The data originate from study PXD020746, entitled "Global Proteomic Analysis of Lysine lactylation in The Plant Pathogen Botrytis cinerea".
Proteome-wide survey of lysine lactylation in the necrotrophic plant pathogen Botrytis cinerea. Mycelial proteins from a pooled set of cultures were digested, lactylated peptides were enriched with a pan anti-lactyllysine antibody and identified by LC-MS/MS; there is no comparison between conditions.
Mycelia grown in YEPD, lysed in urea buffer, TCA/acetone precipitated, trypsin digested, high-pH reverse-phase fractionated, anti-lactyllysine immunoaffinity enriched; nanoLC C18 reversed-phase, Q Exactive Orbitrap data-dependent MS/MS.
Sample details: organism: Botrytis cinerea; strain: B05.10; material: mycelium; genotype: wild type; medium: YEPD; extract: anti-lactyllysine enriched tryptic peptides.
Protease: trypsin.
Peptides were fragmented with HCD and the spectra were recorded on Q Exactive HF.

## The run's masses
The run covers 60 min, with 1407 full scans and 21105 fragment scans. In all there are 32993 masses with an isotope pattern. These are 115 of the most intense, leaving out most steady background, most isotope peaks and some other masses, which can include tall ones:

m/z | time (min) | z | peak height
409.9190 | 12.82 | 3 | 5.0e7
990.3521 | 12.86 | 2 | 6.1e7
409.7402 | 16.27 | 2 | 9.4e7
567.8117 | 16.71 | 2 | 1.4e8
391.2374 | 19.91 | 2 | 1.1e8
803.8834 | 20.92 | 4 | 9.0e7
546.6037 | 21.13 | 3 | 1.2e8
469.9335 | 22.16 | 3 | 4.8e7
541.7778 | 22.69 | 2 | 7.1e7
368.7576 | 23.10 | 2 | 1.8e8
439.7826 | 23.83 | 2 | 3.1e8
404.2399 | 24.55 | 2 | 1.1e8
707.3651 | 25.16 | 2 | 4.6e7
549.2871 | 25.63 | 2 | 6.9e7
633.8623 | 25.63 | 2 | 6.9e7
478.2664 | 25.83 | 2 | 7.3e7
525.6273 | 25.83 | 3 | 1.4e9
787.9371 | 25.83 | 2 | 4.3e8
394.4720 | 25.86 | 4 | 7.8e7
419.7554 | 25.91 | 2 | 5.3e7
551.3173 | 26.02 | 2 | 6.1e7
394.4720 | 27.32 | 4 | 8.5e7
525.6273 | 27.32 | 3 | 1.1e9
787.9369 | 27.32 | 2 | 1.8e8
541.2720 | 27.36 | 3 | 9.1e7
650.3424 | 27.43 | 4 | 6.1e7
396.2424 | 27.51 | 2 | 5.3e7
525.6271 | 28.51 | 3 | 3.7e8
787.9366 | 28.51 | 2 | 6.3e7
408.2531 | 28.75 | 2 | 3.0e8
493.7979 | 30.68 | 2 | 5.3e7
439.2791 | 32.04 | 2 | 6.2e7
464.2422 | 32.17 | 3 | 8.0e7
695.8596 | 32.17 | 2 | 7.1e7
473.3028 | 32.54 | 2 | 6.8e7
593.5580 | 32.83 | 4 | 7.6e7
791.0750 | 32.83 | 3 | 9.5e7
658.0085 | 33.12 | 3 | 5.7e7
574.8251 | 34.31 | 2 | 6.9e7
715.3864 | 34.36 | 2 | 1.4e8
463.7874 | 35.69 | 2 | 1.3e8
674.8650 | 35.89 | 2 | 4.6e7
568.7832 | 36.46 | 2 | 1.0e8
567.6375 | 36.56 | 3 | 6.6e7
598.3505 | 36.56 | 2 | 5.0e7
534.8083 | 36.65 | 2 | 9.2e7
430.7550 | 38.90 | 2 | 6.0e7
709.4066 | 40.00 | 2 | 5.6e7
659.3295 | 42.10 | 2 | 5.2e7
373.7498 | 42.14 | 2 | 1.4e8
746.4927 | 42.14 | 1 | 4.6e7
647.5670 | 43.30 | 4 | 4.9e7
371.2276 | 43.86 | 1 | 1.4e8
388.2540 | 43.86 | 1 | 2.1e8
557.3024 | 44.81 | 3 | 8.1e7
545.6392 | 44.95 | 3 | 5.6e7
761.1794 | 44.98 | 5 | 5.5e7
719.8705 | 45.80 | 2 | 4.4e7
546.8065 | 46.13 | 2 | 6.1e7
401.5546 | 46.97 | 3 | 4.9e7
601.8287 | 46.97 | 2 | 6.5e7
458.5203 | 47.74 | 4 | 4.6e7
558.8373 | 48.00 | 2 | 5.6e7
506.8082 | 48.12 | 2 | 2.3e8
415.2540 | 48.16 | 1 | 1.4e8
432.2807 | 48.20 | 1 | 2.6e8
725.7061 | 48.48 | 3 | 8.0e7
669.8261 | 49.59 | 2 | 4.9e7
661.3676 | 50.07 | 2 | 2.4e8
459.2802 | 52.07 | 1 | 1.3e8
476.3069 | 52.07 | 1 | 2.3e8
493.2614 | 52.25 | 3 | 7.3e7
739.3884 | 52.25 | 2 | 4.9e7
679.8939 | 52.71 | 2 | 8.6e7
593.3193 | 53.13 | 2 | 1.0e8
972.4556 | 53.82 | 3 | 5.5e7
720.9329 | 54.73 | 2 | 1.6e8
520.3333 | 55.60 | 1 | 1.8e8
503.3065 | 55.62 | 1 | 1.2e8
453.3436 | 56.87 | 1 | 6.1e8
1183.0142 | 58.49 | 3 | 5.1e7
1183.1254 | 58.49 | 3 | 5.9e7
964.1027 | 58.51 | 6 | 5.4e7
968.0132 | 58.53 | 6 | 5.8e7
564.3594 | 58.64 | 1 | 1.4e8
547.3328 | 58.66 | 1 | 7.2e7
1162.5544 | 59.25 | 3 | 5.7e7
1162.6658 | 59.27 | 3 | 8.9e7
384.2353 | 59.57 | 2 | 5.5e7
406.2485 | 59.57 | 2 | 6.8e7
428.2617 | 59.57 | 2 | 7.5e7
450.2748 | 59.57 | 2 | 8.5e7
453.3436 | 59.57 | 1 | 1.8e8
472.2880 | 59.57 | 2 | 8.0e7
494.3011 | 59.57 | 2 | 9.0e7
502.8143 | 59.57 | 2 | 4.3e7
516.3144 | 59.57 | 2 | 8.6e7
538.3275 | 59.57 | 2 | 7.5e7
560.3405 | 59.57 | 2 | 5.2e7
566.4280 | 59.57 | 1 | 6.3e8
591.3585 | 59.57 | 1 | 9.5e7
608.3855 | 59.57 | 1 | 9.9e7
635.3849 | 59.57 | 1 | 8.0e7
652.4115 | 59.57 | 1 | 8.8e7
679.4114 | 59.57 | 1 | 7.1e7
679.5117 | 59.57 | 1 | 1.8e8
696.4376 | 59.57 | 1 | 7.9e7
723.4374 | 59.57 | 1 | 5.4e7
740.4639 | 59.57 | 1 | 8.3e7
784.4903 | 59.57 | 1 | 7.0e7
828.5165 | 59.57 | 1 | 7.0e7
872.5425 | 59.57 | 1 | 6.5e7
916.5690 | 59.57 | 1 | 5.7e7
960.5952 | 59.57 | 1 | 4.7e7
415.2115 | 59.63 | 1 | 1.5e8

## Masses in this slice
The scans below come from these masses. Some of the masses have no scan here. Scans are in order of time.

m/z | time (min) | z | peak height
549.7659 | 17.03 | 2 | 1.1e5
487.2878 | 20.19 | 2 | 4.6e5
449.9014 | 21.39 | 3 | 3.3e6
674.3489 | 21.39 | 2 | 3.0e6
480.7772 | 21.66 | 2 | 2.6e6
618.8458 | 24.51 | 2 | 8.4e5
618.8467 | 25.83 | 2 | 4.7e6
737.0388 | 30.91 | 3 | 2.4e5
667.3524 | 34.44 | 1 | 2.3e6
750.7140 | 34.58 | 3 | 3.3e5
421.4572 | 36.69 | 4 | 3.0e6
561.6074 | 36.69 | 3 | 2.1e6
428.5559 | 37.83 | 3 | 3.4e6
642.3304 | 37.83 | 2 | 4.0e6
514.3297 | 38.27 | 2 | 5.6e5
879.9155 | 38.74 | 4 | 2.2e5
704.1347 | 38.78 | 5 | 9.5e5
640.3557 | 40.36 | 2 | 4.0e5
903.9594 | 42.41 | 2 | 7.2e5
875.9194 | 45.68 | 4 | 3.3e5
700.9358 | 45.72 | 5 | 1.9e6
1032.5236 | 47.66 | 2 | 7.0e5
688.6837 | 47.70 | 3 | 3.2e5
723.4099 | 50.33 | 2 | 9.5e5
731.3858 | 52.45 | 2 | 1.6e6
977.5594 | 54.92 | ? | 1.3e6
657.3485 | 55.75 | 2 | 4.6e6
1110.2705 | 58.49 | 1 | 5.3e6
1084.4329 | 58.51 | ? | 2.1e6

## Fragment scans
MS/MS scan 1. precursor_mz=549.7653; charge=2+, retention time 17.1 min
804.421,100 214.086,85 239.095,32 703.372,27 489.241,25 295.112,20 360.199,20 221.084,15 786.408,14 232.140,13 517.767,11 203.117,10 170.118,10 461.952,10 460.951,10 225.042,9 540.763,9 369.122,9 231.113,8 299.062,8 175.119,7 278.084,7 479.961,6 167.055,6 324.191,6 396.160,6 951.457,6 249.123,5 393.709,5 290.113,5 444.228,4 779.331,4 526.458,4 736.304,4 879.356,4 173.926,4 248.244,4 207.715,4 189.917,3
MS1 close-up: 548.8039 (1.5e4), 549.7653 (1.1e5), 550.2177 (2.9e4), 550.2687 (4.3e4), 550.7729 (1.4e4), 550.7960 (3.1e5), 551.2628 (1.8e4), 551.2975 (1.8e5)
Fragment matches: y1 +R 175.119; y2 +G 232.140; y3 +Q 360.199; y4 +E 489.241; y5 +K(+86.04) 703.372; y6 +T 804.421; y7 +M(+15.99) 951.457; b2 +FM(+15.99) 295.112; b3 +T 396.160; y6-H2O 786.408; y6-H2O++ 393.709; b2-CH4SO 231.113; precursor-CH4SO++ 517.767; precursor-H2O++ 540.763
Hits:
* FM(+15.99)TK(+86.04)EQGR (fairly high)

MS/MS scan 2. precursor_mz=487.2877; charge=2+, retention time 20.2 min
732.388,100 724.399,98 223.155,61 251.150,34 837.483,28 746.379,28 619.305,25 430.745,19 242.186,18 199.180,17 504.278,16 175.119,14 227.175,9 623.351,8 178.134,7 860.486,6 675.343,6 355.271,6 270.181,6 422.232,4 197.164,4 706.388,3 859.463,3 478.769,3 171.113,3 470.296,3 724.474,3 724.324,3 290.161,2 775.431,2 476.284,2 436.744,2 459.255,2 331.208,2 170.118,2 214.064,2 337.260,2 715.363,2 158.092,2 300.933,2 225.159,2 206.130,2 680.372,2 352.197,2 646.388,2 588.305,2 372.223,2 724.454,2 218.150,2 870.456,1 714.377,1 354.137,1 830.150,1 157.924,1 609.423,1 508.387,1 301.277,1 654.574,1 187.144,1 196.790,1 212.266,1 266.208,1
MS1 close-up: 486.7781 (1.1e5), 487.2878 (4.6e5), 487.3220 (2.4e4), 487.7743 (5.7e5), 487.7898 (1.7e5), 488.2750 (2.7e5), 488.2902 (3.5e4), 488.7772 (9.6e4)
Fragment matches: y1 +R 175.119; y3 +K(+86.04)D 504.278; y4 +D 619.305; y5 +L 732.388; y6 +K 860.486; y6++ 430.745; b2 +LK 242.186; b3 +L 355.271; b4 +D 470.296; y1-NH3 158.092; y5-H2O 714.377; y5-NH3 715.363; y6-NH3++ 422.232; b2-NH3 225.159; b3-H2O 337.260; precursor-NH3++ 478.769
Hits:
* LKLDK(+86.04)DR (fairly high)

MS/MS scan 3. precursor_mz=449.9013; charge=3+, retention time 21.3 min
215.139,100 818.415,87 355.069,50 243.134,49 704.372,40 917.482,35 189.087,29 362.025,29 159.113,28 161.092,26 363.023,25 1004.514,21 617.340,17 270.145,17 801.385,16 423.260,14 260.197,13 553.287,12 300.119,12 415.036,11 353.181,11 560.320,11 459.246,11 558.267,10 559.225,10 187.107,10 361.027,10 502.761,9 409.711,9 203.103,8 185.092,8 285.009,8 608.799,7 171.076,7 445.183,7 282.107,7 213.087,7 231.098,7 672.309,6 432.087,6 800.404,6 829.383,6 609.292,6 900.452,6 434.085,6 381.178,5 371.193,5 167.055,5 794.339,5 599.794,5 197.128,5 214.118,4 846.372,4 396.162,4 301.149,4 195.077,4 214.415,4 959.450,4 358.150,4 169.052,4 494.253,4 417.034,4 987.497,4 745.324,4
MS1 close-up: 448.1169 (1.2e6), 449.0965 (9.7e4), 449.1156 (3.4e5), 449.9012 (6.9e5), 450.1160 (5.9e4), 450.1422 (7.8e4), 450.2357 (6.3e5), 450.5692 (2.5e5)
Fragment matches: y2 +LK 260.197; y3 +Y 423.260; y4 +H 560.320; y5 +G 617.340; y6 +S 704.372; y7 +N 818.415; y7++ 409.711; y8 +V 917.482; y8++ 459.246; y9 +S 1004.514; y9++ 502.761; y10++ +T 553.287; b2 +IE 243.134; y7-H2O 800.404; y7-NH3 801.385; y8-NH3 900.452; y9-NH3 987.497; y9-NH3++ 494.253; y11-H2O++ 608.799; y11-NH3++ 609.292; a2 215.139; SV-CO internal 159.113; TS-CO internal 161.092; TS-H2O internal 171.076; SV internal 187.107; TS internal 189.087; ET-CO internal 203.103; ET-H2O internal 213.087; VN internal 214.118; ET internal 231.098; SVN internal 301.149; GHY internal 358.150; NSGH internal 396.162; SGHY internal 445.183
Hits:
* IETSVNSGHYLK (high)

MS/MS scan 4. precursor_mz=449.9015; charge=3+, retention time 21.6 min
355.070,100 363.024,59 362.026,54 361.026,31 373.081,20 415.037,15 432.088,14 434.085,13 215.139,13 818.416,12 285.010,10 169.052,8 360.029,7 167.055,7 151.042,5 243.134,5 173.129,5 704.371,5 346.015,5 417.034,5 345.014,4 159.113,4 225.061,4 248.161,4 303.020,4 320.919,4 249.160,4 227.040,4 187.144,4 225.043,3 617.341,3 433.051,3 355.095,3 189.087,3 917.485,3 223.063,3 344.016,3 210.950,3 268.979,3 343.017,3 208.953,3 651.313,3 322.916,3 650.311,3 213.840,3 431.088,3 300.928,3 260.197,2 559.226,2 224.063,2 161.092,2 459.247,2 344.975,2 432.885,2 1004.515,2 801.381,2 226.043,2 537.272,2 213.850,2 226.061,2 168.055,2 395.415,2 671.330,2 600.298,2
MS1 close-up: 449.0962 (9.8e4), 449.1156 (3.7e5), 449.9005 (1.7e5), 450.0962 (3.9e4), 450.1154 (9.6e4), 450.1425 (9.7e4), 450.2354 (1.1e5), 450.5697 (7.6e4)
The same precursor as scan 3 and at about the same time. The peaks in common include that scan's b2, y2, y5, y6, y7, y8, y8++ and y9.
Fragment matches: y2 +LK 260.197; y5 +GHY 617.341; y6 +S 704.371; y7 +N 818.416; y8 +V 917.485; y8++ 459.247; y9 +S 1004.515; b2 +IE 243.134; a2 215.139
Hits:
* IETSVNSGHYLK (fairly high)

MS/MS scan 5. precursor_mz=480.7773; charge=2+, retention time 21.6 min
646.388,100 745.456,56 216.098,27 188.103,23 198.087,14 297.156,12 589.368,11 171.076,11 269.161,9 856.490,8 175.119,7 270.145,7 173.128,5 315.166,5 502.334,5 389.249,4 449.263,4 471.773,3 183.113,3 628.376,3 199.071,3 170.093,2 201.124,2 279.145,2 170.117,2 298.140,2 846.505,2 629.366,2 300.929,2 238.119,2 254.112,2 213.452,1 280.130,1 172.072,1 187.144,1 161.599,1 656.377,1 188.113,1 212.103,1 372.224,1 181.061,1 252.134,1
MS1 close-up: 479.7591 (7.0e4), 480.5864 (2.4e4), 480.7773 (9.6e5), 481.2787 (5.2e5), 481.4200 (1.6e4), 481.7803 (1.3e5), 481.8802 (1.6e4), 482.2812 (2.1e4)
Fragment matches: y1 +R 175.119; y2 +K(+86.04) 389.249; y3 +L 502.334; y4 +S 589.368; y5 +G 646.388; y6 +V 745.456; y7 +T 846.505; b2 +NT 216.098; b3 +V 315.166; y2-NH3 372.224; y5-H2O 628.376; y5-NH3 629.366; b2-H2O 198.087; b2-NH3 199.071; b3-H2O 297.156; b3-NH3 298.140; a2 188.103; precursor-H2O++ 471.773; TV-CO internal 173.128; TV-H2O internal 183.113; TV internal 201.124
Hits:
* NTVGSLK(+86.04)R (fairly high)

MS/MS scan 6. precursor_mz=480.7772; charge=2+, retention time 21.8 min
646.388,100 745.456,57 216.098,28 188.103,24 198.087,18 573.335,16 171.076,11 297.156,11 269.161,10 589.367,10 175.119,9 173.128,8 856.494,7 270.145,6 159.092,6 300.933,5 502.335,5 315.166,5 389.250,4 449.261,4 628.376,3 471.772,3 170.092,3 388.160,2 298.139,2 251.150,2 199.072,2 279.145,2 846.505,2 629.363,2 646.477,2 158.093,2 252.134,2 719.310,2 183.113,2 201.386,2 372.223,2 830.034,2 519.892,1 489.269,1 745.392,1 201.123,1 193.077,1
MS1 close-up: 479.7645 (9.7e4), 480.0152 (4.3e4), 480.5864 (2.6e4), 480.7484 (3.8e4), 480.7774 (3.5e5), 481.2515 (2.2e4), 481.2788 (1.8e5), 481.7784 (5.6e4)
The same precursor as scan 5 and at about the same time. The peaks in common include scan 5's b3, y1, y2, y3, y4, y5, y6 and y7.
Fragment matches: y1 +R 175.119; y2 +K(+86.04) 389.250; y3 +L 502.335; y4 +S 589.367; y5 +G 646.388; y6 +V 745.456; y7 +T 846.505; b2 +NT 216.098; b3 +V 315.166; y1-NH3 158.093; y2-NH3 372.223; y5-H2O 628.376; y5-NH3 629.363; b2-H2O 198.087; b2-NH3 199.072; b3-H2O 297.156; b3-NH3 298.139; a2 188.103; precursor-H2O++ 471.772; TV-CO internal 173.128; TV-H2O internal 183.113; TV internal 201.123
Hits:
* NTVGSLK(+86.04)R (fairly high)

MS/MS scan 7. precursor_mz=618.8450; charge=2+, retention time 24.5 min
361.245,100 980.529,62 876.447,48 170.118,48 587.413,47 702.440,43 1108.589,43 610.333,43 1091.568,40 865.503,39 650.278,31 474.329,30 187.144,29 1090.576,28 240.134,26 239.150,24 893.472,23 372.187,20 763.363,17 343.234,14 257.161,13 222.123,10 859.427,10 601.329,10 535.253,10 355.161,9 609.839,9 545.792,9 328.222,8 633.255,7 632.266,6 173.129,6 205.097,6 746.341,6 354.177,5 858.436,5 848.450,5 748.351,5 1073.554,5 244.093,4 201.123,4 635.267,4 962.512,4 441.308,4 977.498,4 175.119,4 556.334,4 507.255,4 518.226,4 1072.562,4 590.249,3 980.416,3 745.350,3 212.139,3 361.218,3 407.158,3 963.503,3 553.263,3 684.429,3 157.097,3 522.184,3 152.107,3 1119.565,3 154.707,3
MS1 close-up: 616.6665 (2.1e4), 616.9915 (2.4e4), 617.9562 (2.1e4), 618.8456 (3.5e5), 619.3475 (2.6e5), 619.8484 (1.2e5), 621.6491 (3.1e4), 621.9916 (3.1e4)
Fragment matches: y2 +K(+86.04)K 361.245; y3 +I 474.329; y4 +L 587.413; y5 +D 702.440; y6 +Y 865.503; y7 +D 980.529; y8 +Q 1108.589; b2 +KQ 257.161; b3 +D 372.187; b4 +Y 535.253; b5 +D 650.278; b6 +L 763.363; b7 +I 876.447; b8 +K(+86.04) 1090.576; b8++ 545.792; y2-H2O 343.234; y5-H2O 684.429; y7-H2O 962.512; y7-NH3 963.503; y8-NH3 1091.568; b2-H2O 239.150; b2-NH3 240.134; b3-H2O 354.177; b3-NH3 355.161; b4-NH3 518.226; b5-H2O 632.266; b5-NH3 633.255; b6-H2O 745.350; b6-NH3 746.341; b7-H2O 858.436; b7-NH3 859.427; b8-H2O 1072.562; b8-NH3 1073.554; a4 507.255; a7 848.450; precursor-H2O++ 609.839; precursor-NH3++ 610.333; QD internal 244.093; IK(+86.04) internal 328.222; QDY internal 407.158; LIK(+86.04) internal 441.308; QDYD internal 522.184; DLIK(+86.04) internal 556.334
Hits:
* KQDYDLIK(+86.04)K (fairly high)

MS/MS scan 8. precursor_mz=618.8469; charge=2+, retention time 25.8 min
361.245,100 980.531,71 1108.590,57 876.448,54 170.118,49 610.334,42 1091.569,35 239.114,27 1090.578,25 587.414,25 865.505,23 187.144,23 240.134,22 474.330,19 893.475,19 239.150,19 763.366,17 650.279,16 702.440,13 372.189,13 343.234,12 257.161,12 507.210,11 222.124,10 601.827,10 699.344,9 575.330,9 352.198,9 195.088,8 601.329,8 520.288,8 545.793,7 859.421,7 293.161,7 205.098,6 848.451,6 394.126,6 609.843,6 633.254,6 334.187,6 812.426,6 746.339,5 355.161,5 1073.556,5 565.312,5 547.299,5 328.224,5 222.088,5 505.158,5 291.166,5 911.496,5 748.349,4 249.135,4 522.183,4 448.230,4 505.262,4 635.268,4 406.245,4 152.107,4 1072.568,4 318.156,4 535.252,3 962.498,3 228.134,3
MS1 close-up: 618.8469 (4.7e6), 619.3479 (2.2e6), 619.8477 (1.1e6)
Same precursor as scan 7. Shared peaks include scan 7's b8++, y2, y3, y4, y5, y6, y7 and y8.
Fragment matches: y2 +K(+86.04)K 361.245; y3 +I 474.330; y4 +L 587.414; y5 +D 702.440; y6 +Y 865.505; y7 +D 980.531; y8 +Q 1108.590; b2 +KQ 257.161; b3 +D 372.189; b4 +Y 535.252; b5 +D 650.279; b6 +L 763.366; b7 +I 876.448; b8 +K(+86.04) 1090.578; b8++ 545.793; y2-H2O 343.234; y8-NH3 1091.569; b2-H2O 239.150; b2-NH3 240.134; b3-NH3 355.161; b5-NH3 633.254; b6-NH3 746.339; b7-NH3 859.421; b8-H2O 1072.568; b8-NH3 1073.556; a7 848.451; precursor-H2O++ 609.843; precursor-NH3++ 610.334; IK(+86.04) internal 328.224; DYD internal 394.126; DYDL internal 507.210; QDYD internal 522.183
Hits:
* KQDYDLIK(+86.04)K (fairly high)

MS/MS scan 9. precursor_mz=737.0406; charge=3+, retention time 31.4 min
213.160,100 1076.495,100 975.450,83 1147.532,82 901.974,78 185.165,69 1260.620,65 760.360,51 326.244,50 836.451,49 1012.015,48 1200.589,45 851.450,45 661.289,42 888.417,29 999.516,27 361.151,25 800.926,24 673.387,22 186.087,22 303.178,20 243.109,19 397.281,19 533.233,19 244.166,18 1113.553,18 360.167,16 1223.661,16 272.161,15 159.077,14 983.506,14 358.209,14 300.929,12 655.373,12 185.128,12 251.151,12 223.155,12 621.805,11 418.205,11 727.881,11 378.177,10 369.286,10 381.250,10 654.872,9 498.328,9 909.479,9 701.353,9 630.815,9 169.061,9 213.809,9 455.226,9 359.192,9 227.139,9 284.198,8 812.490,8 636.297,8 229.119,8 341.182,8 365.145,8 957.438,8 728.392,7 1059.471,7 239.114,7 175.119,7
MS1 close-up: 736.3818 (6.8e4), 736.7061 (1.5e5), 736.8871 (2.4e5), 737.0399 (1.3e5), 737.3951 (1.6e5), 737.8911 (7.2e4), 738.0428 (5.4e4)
Fragment matches: y1 +R 175.119; y12++ 654.872; y14++ +EY 800.926; y15++ +T 851.450; y16++ +T 901.974; y17++ +Y 983.506; y18++ +G 1012.015; b2 +AN 186.087; b3 +G 243.109; y3-NH3 358.209; y5-H2O++ 303.178; b2-NH3 169.061; y12++ isotope 655.373
Hits:
* ANGYTTEYSASVKGRFTISR isolated at M+1 (fairly high)

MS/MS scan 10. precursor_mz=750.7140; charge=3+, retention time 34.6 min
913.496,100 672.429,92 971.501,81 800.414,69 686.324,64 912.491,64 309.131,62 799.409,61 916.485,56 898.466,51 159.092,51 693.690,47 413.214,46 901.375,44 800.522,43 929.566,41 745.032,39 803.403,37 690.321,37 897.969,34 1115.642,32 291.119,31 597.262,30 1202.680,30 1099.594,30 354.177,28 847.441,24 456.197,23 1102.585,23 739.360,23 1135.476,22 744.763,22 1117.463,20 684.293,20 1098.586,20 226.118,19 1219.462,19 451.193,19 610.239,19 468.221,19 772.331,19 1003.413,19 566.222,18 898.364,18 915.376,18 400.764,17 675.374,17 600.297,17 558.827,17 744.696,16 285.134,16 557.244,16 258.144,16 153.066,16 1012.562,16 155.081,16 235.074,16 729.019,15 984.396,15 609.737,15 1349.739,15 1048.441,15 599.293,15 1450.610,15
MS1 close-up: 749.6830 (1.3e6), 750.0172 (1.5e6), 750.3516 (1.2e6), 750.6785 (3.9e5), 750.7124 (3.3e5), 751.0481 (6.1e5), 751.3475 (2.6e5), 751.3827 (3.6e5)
Fragment matches: y5 672.429; y6 +K 800.522; y6++ 400.764; y7 +E 929.566; y8 +W 1115.642; y9 +S 1202.680; y10 +F 1349.739; y10++ 675.374; y13++ +SQE 847.441; y14++ +T 897.969; y15++ +F 971.501; y16+++ +H 693.690; b3 +NGH 309.131; b4 +F 456.197; b5 +T 557.244; b7 +SQ 772.331; b8 +E 901.375; b8++ 451.193; b9 +F 1048.441; b10 +S 1135.476; b12 +WE 1450.610; b3-H2O 291.119; b10-H2O 1117.463; precursor-H2O+++ 744.696; precursor-NH3+++ 745.032; EK internal 258.144; HF internal 285.134; immonium W 159.092; y14++ isotope 898.466
Hits:
* NGHFTSQEFSWEKPK(+86.04)TLK (medium)

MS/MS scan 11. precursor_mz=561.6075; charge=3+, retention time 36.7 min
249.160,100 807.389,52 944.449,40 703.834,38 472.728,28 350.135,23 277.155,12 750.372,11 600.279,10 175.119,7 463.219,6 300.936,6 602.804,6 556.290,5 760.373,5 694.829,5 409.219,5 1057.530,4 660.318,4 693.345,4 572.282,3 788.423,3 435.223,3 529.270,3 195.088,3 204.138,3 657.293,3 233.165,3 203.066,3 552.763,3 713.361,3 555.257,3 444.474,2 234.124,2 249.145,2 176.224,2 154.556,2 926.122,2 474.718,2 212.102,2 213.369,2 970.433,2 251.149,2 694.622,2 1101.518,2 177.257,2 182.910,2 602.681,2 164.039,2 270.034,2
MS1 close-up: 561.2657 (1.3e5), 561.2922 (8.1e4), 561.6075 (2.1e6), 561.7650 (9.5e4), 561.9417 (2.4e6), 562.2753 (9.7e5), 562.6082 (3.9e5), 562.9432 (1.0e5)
Fragment matches: y1 +R 175.119; y3 +YA 409.219; y4 +F 556.290; y5 +H 693.345; y6 +G 750.372; y7 +G 807.389; y8 +H 944.449; y8++ 472.728; y9 +I 1057.530; y9++ 529.270; y10++ +F 602.804; y11++ +D 660.318; y12++ +S 703.834; y13++ +I 760.373; b2 +YI 277.155; y12-H2O++ 694.829; b10-H2O++ 555.257; a2 249.160; HG internal 195.088; SD internal 203.066; IH internal 251.149; SDF internal 350.135; ISDF internal 463.219
Hits:
* YISDFIHGGHFYAR (high)

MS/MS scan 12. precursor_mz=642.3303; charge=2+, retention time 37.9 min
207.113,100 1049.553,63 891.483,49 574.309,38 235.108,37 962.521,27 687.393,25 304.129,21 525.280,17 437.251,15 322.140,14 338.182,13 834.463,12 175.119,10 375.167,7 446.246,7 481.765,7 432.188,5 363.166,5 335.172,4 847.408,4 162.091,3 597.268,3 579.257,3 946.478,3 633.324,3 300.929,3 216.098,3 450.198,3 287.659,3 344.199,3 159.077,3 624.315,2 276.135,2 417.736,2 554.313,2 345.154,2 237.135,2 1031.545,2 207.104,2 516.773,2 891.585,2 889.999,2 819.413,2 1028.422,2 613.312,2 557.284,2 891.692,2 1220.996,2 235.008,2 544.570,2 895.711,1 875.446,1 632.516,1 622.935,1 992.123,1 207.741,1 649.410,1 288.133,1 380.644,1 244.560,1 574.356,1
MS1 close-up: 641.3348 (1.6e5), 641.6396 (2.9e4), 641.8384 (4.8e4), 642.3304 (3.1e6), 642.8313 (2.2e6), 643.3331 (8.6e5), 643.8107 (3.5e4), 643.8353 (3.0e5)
Fragment matches: y1 +R 175.119; y2 +Y 338.182; y3 +V 437.251; y4 +H 574.309; y5 +I 687.393; y5++ 344.199; y6 +F 834.463; y6++ 417.736; y7 +G 891.483; y7++ 446.246; y8 +A 962.521; y8++ 481.765; y9 +S 1049.553; y9++ 525.280; b2 +SF 235.108; b3 +S 322.140; b5 +AG 450.198; b6 +F 597.268; b8 +IH 847.408; b9 +V 946.478; y4-NH3 557.284; y9-H2O 1031.545; b3-H2O 304.129; b4-H2O 375.167; b5-H2O 432.188; b6-H2O 579.257; a2 207.113; a8 819.413; precursor-H2O++ 633.324; SA internal 159.077; SAG internal 216.098; HV internal 237.135; AGF internal 276.135; FSAG internal 363.166
Hits:
* SFSAGFIHVYR (high)

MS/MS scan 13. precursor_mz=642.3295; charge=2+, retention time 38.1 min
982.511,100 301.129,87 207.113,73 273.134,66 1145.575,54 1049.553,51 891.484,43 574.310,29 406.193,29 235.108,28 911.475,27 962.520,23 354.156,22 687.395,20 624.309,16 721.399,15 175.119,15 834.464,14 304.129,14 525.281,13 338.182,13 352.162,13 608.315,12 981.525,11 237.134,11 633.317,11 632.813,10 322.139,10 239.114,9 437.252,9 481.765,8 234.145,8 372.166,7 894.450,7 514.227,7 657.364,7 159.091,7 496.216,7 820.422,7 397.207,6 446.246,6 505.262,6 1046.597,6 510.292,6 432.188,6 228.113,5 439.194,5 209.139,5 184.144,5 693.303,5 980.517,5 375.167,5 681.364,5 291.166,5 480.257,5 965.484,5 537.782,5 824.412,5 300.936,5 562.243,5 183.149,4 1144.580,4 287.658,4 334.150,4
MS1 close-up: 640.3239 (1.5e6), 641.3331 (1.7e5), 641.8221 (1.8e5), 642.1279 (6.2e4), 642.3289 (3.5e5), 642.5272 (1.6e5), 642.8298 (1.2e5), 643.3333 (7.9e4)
The same precursor as scan 12 and at about the same time. The peaks in common include that scan's y5, y6, y7, y7++, y8, y8++, y9 and y9++.
Fragment matches: y1 +R 175.119; y2 +Y 338.182; y3 +V 437.252; y4 +H 574.310; y5 +I 687.395; y6 +F 834.464; y7 +G 891.484; y7++ 446.246; y8 +A 962.520; y8++ 481.765; y9 +S 1049.553; y9++ 525.281; b2 +SF 235.108; b3 +S 322.139; b3-H2O 304.129; b4-H2O 375.167; b5-H2O 432.188; a2 207.113
Hits:
* SFSAGFIHVYR (high)

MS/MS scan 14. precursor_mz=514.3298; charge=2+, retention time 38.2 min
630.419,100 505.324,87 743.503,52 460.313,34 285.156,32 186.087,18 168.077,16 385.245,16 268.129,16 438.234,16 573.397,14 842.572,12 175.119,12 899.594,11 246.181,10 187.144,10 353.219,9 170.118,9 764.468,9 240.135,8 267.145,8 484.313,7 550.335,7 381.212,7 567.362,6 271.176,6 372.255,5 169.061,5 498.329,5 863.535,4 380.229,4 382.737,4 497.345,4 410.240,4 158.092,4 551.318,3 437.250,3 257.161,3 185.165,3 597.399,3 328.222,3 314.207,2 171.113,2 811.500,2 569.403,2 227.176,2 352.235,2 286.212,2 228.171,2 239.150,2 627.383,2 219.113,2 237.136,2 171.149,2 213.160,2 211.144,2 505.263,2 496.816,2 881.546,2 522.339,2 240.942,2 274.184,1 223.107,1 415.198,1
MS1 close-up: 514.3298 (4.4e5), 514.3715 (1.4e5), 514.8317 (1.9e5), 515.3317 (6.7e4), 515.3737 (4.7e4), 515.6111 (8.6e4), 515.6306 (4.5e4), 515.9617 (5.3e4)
Fragment matches: y2 +VK 246.181; y3 +K(+86.04) 460.313; y4 +I 573.397; y5 +G 630.419; y6 +L 743.503; y6++ 372.255; y7 +V 842.572; y8 +G 899.594; b2 +QG 186.087; b3 +V 285.156; b8 881.546; y2-H2O 228.171; b2-H2O 168.077; b2-NH3 169.061; b3-H2O 267.145; b3-NH3 268.129; b4-H2O 380.229; b4-NH3 381.212; b5-H2O 437.250; b5-NH3 438.234; b6-H2O 550.335; b6-NH3 551.318; b7-H2O 764.468; b7-H2O++ 382.737; b8-H2O 863.535; a2 158.092; a3 257.161; precursor-H2O++ 505.324; LG internal 171.113; VL-CO internal 185.165; VL internal 213.160; K(+86.04)V-CO internal 286.212; K(+86.04)V internal 314.207; IK(+86.04) internal 328.222; GIK(+86.04) internal 385.245; GIK(+86.04)V internal 484.313; LGIK(+86.04) internal 498.329
Hits:
* QGVLGIK(+86.04)VK (fairly high)

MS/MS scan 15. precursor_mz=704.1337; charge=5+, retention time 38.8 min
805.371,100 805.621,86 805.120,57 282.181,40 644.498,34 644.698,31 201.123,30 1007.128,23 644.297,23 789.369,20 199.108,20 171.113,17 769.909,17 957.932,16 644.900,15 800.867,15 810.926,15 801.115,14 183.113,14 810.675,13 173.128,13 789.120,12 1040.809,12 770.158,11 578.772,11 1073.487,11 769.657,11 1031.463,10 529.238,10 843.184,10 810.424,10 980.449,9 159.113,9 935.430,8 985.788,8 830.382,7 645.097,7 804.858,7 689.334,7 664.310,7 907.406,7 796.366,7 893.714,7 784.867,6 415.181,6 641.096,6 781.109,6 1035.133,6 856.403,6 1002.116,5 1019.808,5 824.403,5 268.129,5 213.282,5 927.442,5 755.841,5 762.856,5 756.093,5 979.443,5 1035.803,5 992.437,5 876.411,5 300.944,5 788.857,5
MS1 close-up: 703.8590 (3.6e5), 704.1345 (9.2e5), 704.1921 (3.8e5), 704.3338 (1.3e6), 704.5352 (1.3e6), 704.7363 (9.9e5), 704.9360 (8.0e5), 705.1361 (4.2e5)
Fragment matches: y7 927.442; y11++ 689.334; y12++ +M(+15.99) 762.856; y15++ +CSV 907.406; y16++ +T 957.932; y17++ +F 1031.463; y21+++ 830.382; y25+++ 1007.128; y26+++ +T 1040.809; y27^5 +P 644.297; b2 +LS 201.123; b2-H2O 183.113; b3-H2O 282.181; a2 173.128; PTSE internal 415.181; y27^5 isotope 644.498; y27^5 2nd isotope 644.698; y27^5 3rd isotope 644.900
Hits:
* LSVPTSEWQRGDVFTCSVM(+15.99)HEALHNHYTQK (fairly high)

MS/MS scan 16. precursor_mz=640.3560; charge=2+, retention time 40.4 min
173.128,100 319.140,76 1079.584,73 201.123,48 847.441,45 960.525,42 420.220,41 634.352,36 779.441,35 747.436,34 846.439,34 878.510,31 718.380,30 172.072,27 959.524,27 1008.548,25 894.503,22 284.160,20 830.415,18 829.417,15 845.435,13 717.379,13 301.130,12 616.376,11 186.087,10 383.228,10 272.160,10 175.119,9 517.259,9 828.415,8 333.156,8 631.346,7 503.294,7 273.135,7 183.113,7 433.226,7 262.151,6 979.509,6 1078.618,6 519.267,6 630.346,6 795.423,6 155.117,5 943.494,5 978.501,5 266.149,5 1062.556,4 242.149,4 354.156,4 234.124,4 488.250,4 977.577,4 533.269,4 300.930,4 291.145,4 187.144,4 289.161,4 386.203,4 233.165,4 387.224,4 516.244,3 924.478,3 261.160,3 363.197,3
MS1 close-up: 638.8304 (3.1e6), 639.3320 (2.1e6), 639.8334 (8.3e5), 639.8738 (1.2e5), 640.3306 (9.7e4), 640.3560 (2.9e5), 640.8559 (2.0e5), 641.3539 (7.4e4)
Fragment matches: y1 +R 175.119; y2 +S 262.151; y3 +T 363.197; y4 +G 420.220; y5 +K(+86.04) 634.352; y6 +L 747.436; y7 +F 894.503; y8 +N 1008.548; y9 +A 1079.584; b2 +TV 201.123; b3 +A 272.160; b4 +N 386.203; b5 +F 533.269; y9-NH3 1062.556; b2-H2O 183.113; b5-NH3 516.244; a2 173.128; precursor-H2O++ 631.346; AN internal 186.087; FL-CO internal 233.165; FL internal 261.160; ANF internal 333.156
Hits:
* TVANFLK(+86.04)GTSR (fairly high)

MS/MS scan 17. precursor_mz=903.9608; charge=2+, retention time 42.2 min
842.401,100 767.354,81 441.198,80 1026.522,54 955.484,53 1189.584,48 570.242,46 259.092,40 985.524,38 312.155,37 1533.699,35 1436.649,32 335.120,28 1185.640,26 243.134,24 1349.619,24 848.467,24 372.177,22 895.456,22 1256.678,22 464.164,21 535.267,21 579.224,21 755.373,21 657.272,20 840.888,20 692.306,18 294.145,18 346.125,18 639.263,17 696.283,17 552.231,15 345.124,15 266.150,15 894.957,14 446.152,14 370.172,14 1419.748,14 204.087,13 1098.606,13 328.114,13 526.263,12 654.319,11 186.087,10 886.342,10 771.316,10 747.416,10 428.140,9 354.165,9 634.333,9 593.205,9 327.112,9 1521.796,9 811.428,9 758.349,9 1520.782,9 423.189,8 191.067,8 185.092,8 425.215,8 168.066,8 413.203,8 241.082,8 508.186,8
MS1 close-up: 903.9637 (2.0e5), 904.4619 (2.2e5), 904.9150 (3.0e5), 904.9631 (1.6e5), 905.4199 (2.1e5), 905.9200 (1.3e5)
Fragment matches: y4 535.267; y5 +V 634.333; y6 +L 747.416; y7 +T 848.467; y8 +H 985.524; y9 +L 1098.606; y10 +S 1185.640; y11 +A 1256.678; y12 +Y 1419.748; y13 +T 1520.782; y14++ +T 811.428; b2 +NA 186.087; b4-H2O 370.172; precursor-H2O++ 894.957; precursor-NH3++ 895.456; y13 isotope 1521.796
Hits:
* NATTYASLHTLVSLC(+57.02)R (high)
Apparently also in the isolation window: AGFPSC(+57.02)YAISTQTYSR/2 at m/z 904.92, with y3 425.215; y4 526.263; y5 654.319; y6 755.373; y7 842.401; y8 955.484; y9 1026.522; y10 1189.584; y11 1349.619; y12 1436.649; y13 1533.699

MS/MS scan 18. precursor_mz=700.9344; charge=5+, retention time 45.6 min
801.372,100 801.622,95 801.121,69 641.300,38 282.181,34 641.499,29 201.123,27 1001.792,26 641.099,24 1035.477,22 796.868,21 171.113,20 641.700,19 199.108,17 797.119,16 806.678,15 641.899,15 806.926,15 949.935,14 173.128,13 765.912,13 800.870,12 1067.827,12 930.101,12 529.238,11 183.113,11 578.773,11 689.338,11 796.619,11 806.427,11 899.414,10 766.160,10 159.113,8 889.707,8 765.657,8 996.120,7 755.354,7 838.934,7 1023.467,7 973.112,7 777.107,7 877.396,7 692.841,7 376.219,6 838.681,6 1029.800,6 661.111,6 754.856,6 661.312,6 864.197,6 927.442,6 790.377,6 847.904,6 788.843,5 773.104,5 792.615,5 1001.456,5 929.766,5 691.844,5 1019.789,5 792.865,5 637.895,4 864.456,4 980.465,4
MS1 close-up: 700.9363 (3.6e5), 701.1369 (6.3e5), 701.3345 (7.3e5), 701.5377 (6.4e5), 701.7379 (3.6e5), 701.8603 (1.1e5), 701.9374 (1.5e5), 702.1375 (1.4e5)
Compared with scan 15, this peptide measures about 16.00 Da lighter. The peaks in common include scan 15's b2, y7 and y11++. Shifted by that mass, divided by the ion's charge: scan 15's y12++ to 754.856, y15++ to 899.414, y16++ to 949.935, y17++ to 1023.467, y25+++ to 1001.792.
Fragment matches: y3 +TQK 376.219; y6 +NHY 790.377; y7 +H 927.442; y11++ 689.338; y12++ +M 754.856; y14++ +SV 847.904; y15++ +C 899.414; y16++ +T 949.935; y17++ +F 1023.467; y23+++ 929.766; y25+++ +SE 1001.792; y26+++ +T 1035.477; y27+++ +P 1067.827; y27^5 641.099; b2 +LS 201.123; b2-H2O 183.113; b3-H2O 282.181; a2 173.128; y27^5 isotope 641.300; y27^5 2nd isotope 641.499; y27^5 3rd isotope 641.700; y12++ isotope 755.354; y23+++ isotope 930.101
Hits:
* LSVPTSEWQRGDVFTCSVMHEALHNHYTQK (fairly high)

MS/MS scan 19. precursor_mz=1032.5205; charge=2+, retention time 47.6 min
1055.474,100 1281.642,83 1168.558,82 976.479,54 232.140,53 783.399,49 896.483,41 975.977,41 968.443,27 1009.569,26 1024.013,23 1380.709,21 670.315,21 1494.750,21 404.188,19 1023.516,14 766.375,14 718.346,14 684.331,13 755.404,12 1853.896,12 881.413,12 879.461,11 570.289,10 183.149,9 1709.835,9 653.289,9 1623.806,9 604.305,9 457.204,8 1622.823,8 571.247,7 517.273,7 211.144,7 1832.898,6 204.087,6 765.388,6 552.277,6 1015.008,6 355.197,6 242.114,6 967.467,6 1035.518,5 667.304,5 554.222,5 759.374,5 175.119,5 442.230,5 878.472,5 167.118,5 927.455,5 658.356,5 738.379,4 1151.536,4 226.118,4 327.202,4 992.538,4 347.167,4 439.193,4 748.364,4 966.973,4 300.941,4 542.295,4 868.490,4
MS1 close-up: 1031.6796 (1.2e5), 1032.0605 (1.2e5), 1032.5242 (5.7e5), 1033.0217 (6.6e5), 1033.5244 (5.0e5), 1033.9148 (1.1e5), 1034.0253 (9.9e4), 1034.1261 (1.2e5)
Fragment matches: y1 +R 175.119; y2 +G 232.140; y3 +D 347.167; y4 +G 404.188; y5 +L 517.273; y6 +S 604.305; y7 +N 718.346; y8 +Y 881.413; y9 +S 968.443; y10 +S 1055.474; y11 +I 1168.558; y12 +I 1281.642; y13 +V 1380.709; y14 +N 1494.750; y15 +Q 1622.823; y16 +S 1709.835; y18 +GS 1853.896; y18++ 927.455; y19++ +P 975.977; b2 +LP 211.144; b4 +GS 355.197; b5 +S 442.230; b6 +Q 570.289; b7 +N 684.331; b8 +V 783.399; b9 +I 896.483; b10 +I 1009.569; b18 1832.898; y11-NH3 1151.536; y19-H2O++ 966.973; y19-NH3++ 967.467; b6-H2O 552.277; b7-NH3 667.304; b8-H2O 765.388; b8-NH3 766.375; b9-H2O 878.472; b9-NH3 879.461; b10-NH3 992.538; a2 183.149; a4 327.202; a6 542.295; a8 755.404; a9 868.490; precursor-H2O++ 1023.516; precursor-NH3++ 1024.013; PGS internal 242.114; PGSSQ internal 457.204; PGSSQN internal 571.247; y19++ isotope 976.479
Hits:
* LPGSSQNVIISSYNSLGDGR (high)

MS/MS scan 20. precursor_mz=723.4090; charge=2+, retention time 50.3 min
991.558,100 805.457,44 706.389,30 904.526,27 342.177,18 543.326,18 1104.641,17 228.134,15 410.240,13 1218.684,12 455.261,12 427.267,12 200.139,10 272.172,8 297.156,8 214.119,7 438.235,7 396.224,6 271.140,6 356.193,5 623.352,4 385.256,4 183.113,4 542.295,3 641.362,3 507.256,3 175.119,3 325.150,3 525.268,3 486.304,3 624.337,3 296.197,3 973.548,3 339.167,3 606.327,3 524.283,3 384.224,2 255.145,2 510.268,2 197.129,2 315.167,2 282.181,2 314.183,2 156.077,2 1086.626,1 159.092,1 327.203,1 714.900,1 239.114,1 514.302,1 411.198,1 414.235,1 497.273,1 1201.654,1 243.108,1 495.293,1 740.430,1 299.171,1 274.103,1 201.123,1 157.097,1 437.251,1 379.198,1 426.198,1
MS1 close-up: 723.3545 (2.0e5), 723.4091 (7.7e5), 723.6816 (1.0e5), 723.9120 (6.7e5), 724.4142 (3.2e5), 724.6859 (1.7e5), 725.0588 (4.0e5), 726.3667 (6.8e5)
Fragment matches: y1 +R 175.119; y2 +P 272.172; y3 +L 385.256; y4 +T 486.304; y5 +G 543.326; y6 +Y 706.389; y7 +V 805.457; y8 +V 904.526; y9 +S 991.558; y10 +I 1104.641; y11 +N 1218.684; b3 +AGV 228.134; b4 +N 342.177; b5 +I 455.261; b6 +S 542.295; b7 +V 641.362; b8 +V 740.430; y2-NH3 255.145; y9-H2O 973.548; y10-H2O 1086.626; y11-NH3 1201.654; b4-NH3 325.150; b5-H2O 437.251; b5-NH3 438.235; b6-H2O 524.283; b6-NH3 525.268; b7-H2O 623.352; b7-NH3 624.337; a3 200.139; a4 314.183; a5 427.267; a6 514.302; precursor-NH3++ 714.900; GV internal 157.097; IS-H2O internal 183.113; IS internal 201.123; VN internal 214.119; GVN internal 271.140; NIS-H2O internal 297.156; NIS internal 315.167; VNI internal 327.203; GVNI internal 384.224; VNIS internal 414.235
Hits:
* AGVNISVVYGTLPR (high)

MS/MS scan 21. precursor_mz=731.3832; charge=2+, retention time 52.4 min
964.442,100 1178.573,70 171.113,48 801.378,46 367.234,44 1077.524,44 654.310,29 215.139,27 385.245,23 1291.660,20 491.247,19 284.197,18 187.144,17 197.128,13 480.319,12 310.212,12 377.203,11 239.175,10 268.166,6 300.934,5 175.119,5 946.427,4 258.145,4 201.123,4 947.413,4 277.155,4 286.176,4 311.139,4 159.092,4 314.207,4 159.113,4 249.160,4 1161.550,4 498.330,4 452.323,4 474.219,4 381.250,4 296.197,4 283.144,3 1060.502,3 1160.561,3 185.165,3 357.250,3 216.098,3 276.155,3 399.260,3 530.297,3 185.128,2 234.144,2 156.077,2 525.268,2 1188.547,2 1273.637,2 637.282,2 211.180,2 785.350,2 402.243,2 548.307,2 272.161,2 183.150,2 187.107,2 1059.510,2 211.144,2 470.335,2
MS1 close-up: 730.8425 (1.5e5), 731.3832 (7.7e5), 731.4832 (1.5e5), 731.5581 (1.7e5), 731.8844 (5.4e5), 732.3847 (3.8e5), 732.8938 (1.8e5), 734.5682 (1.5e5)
Fragment matches: y2 +EK 276.155; y3 +T 377.203; y4 +N 491.247; y5 +Y 654.310; y6 +F 801.378; y7 +Y 964.442; y8 +L 1077.524; y9 +T 1178.573; y10 +I 1291.660; b2 +AV 171.113; b3 +I 284.197; b4 +T 385.245; b5 +L 498.330; y2-H2O 258.145; y4-NH3 474.219; y5-NH3 637.282; y7-H2O 946.427; y7-NH3 947.413; y8-H2O 1059.510; y8-NH3 1060.502; y9-H2O 1160.561; y9-NH3 1161.550; y10-H2O 1273.637; b4-H2O 367.234; b5-H2O 480.319; a4 357.250; a5 470.335; IT-CO internal 187.144; IT-H2O internal 197.128; IT internal 215.139; NT internal 216.098; LY-CO internal 249.160; LY internal 277.155; YF-CO internal 283.144; VIT-H2O internal 296.197; YF internal 311.139; VIT internal 314.207; TLYF internal 525.268
Hits:
* AVITLYFYNTEK (high)

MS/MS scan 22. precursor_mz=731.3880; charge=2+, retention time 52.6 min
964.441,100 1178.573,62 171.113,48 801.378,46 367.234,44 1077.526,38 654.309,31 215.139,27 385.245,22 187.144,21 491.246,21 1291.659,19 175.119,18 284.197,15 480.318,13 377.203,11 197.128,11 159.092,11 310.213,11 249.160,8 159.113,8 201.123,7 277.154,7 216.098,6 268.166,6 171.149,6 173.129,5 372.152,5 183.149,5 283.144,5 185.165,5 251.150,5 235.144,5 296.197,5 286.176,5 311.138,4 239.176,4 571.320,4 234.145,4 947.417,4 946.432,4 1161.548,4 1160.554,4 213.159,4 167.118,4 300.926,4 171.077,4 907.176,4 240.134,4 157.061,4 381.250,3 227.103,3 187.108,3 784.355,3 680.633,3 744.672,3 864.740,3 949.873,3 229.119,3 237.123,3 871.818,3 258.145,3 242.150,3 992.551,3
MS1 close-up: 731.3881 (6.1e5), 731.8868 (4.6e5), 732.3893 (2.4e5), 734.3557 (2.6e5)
Same precursor as scan 21 and at about the same time. Recurring here: that scan's y3, y4, y5, y6, y7, y8, y9 and y10.
Fragment matches: y3 +TEK 377.203; y4 +N 491.246; y5 +Y 654.309; y6 +F 801.378; y7 +Y 964.441; y8 +L 1077.526; y9 +T 1178.573; y10 +I 1291.659; b2 +AV 171.113; b3 +I 284.197; b4 +T 385.245; y2-H2O 258.145; y6-NH3 784.355; y7-H2O 946.432; y7-NH3 947.417; y9-H2O 1160.554; y9-NH3 1161.548; b4-H2O 367.234; b5-H2O 480.318; VI-CO internal 185.165; IT-CO internal 187.144; IT-H2O internal 197.128; VI internal 213.159; IT internal 215.139; NT internal 216.098; LY-CO internal 249.160; LY internal 277.154; YF-CO internal 283.144; YF internal 311.138
Hits:
* AVITLYFYNTEK (high)

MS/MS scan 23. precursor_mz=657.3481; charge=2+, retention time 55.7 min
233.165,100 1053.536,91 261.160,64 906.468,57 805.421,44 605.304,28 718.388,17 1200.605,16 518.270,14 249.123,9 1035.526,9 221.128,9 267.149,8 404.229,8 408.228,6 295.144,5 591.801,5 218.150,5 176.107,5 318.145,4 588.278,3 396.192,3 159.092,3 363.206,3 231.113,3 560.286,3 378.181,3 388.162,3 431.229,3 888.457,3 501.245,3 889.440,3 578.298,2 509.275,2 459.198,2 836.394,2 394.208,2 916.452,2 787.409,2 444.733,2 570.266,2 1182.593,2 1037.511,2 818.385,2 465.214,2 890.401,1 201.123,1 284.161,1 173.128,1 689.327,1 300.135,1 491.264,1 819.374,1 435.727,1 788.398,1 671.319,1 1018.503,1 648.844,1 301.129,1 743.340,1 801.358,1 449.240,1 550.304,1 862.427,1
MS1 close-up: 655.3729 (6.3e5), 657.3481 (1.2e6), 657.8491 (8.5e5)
Fragment matches: y2 +AK 218.150; y3 +W 404.229; y4 +N 518.270; y5 +S 605.304; y6 +I 718.388; y7 +S 805.421; y8 +T 906.468; y9 +F 1053.536; y10 +F 1200.605; b2 +IF 261.160; b3 +F 408.228; b4 +T 509.275; y2-NH3 201.123; y4-NH3 501.245; y5-NH3 588.278; y7-H2O 787.409; y7-NH3 788.398; y7-H2O++ 394.208; y8-H2O 888.457; y8-NH3 889.440; y8-H2O++ 444.733; y9-H2O 1035.526; y10-H2O 1182.593; y10-H2O++ 591.801; b4-H2O 491.264; b5-H2O 578.298; a2 233.165; FT-CO internal 221.128; FT-H2O internal 231.113; FT internal 249.123; FF-CO internal 267.149; FF internal 295.144; NW internal 301.129; FFT-H2O internal 378.181; SNW internal 388.162; FFT internal 396.192; FTSI internal 449.240; SNWA internal 459.198; immonium W 159.092
Hits:
* IFFTSISNWAK (high)

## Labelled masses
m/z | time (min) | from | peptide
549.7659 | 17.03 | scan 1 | FM(+15.99)TK(+86.04)EQGR
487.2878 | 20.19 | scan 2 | LKLDK(+86.04)DR
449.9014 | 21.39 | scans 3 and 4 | IETSVNSGHYLK
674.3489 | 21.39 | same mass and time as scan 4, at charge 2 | IETSVNSGHYLK
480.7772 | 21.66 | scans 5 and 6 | NTVGSLK(+86.04)R
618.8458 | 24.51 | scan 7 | KQDYDLIK(+86.04)K
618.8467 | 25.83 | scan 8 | KQDYDLIK(+86.04)K
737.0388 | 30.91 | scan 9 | ANGYTTEYSASVKGRFTISR isolated at M+1
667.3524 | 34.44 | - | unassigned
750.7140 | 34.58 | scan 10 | NGHFTSQEFSWEKPK(+86.04)TLK (uncertain)
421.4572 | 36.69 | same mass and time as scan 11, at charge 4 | YISDFIHGGHFYAR
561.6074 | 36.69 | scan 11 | YISDFIHGGHFYAR
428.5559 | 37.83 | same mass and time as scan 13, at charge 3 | SFSAGFIHVYR
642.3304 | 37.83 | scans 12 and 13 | SFSAGFIHVYR
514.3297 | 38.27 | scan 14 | QGVLGIK(+86.04)VK
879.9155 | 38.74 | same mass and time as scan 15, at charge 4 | LSVPTSEWQRGDVFTCSVM(+15.99)HEALHNHYTQK
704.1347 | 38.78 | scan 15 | LSVPTSEWQRGDVFTCSVM(+15.99)HEALHNHYTQK
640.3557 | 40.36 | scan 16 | TVANFLK(+86.04)GTSR
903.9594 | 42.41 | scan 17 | NATTYASLHTLVSLC(+57.02)R
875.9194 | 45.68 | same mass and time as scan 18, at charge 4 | LSVPTSEWQRGDVFTCSVMHEALHNHYTQK
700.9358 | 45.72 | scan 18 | LSVPTSEWQRGDVFTCSVMHEALHNHYTQK
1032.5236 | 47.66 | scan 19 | LPGSSQNVIISSYNSLGDGR
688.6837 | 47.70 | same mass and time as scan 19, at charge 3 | LPGSSQNVIISSYNSLGDGR
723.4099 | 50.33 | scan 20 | AGVNISVVYGTLPR
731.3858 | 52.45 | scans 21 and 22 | AVITLYFYNTEK
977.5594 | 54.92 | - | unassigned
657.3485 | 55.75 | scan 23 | IFFTSISNWAK
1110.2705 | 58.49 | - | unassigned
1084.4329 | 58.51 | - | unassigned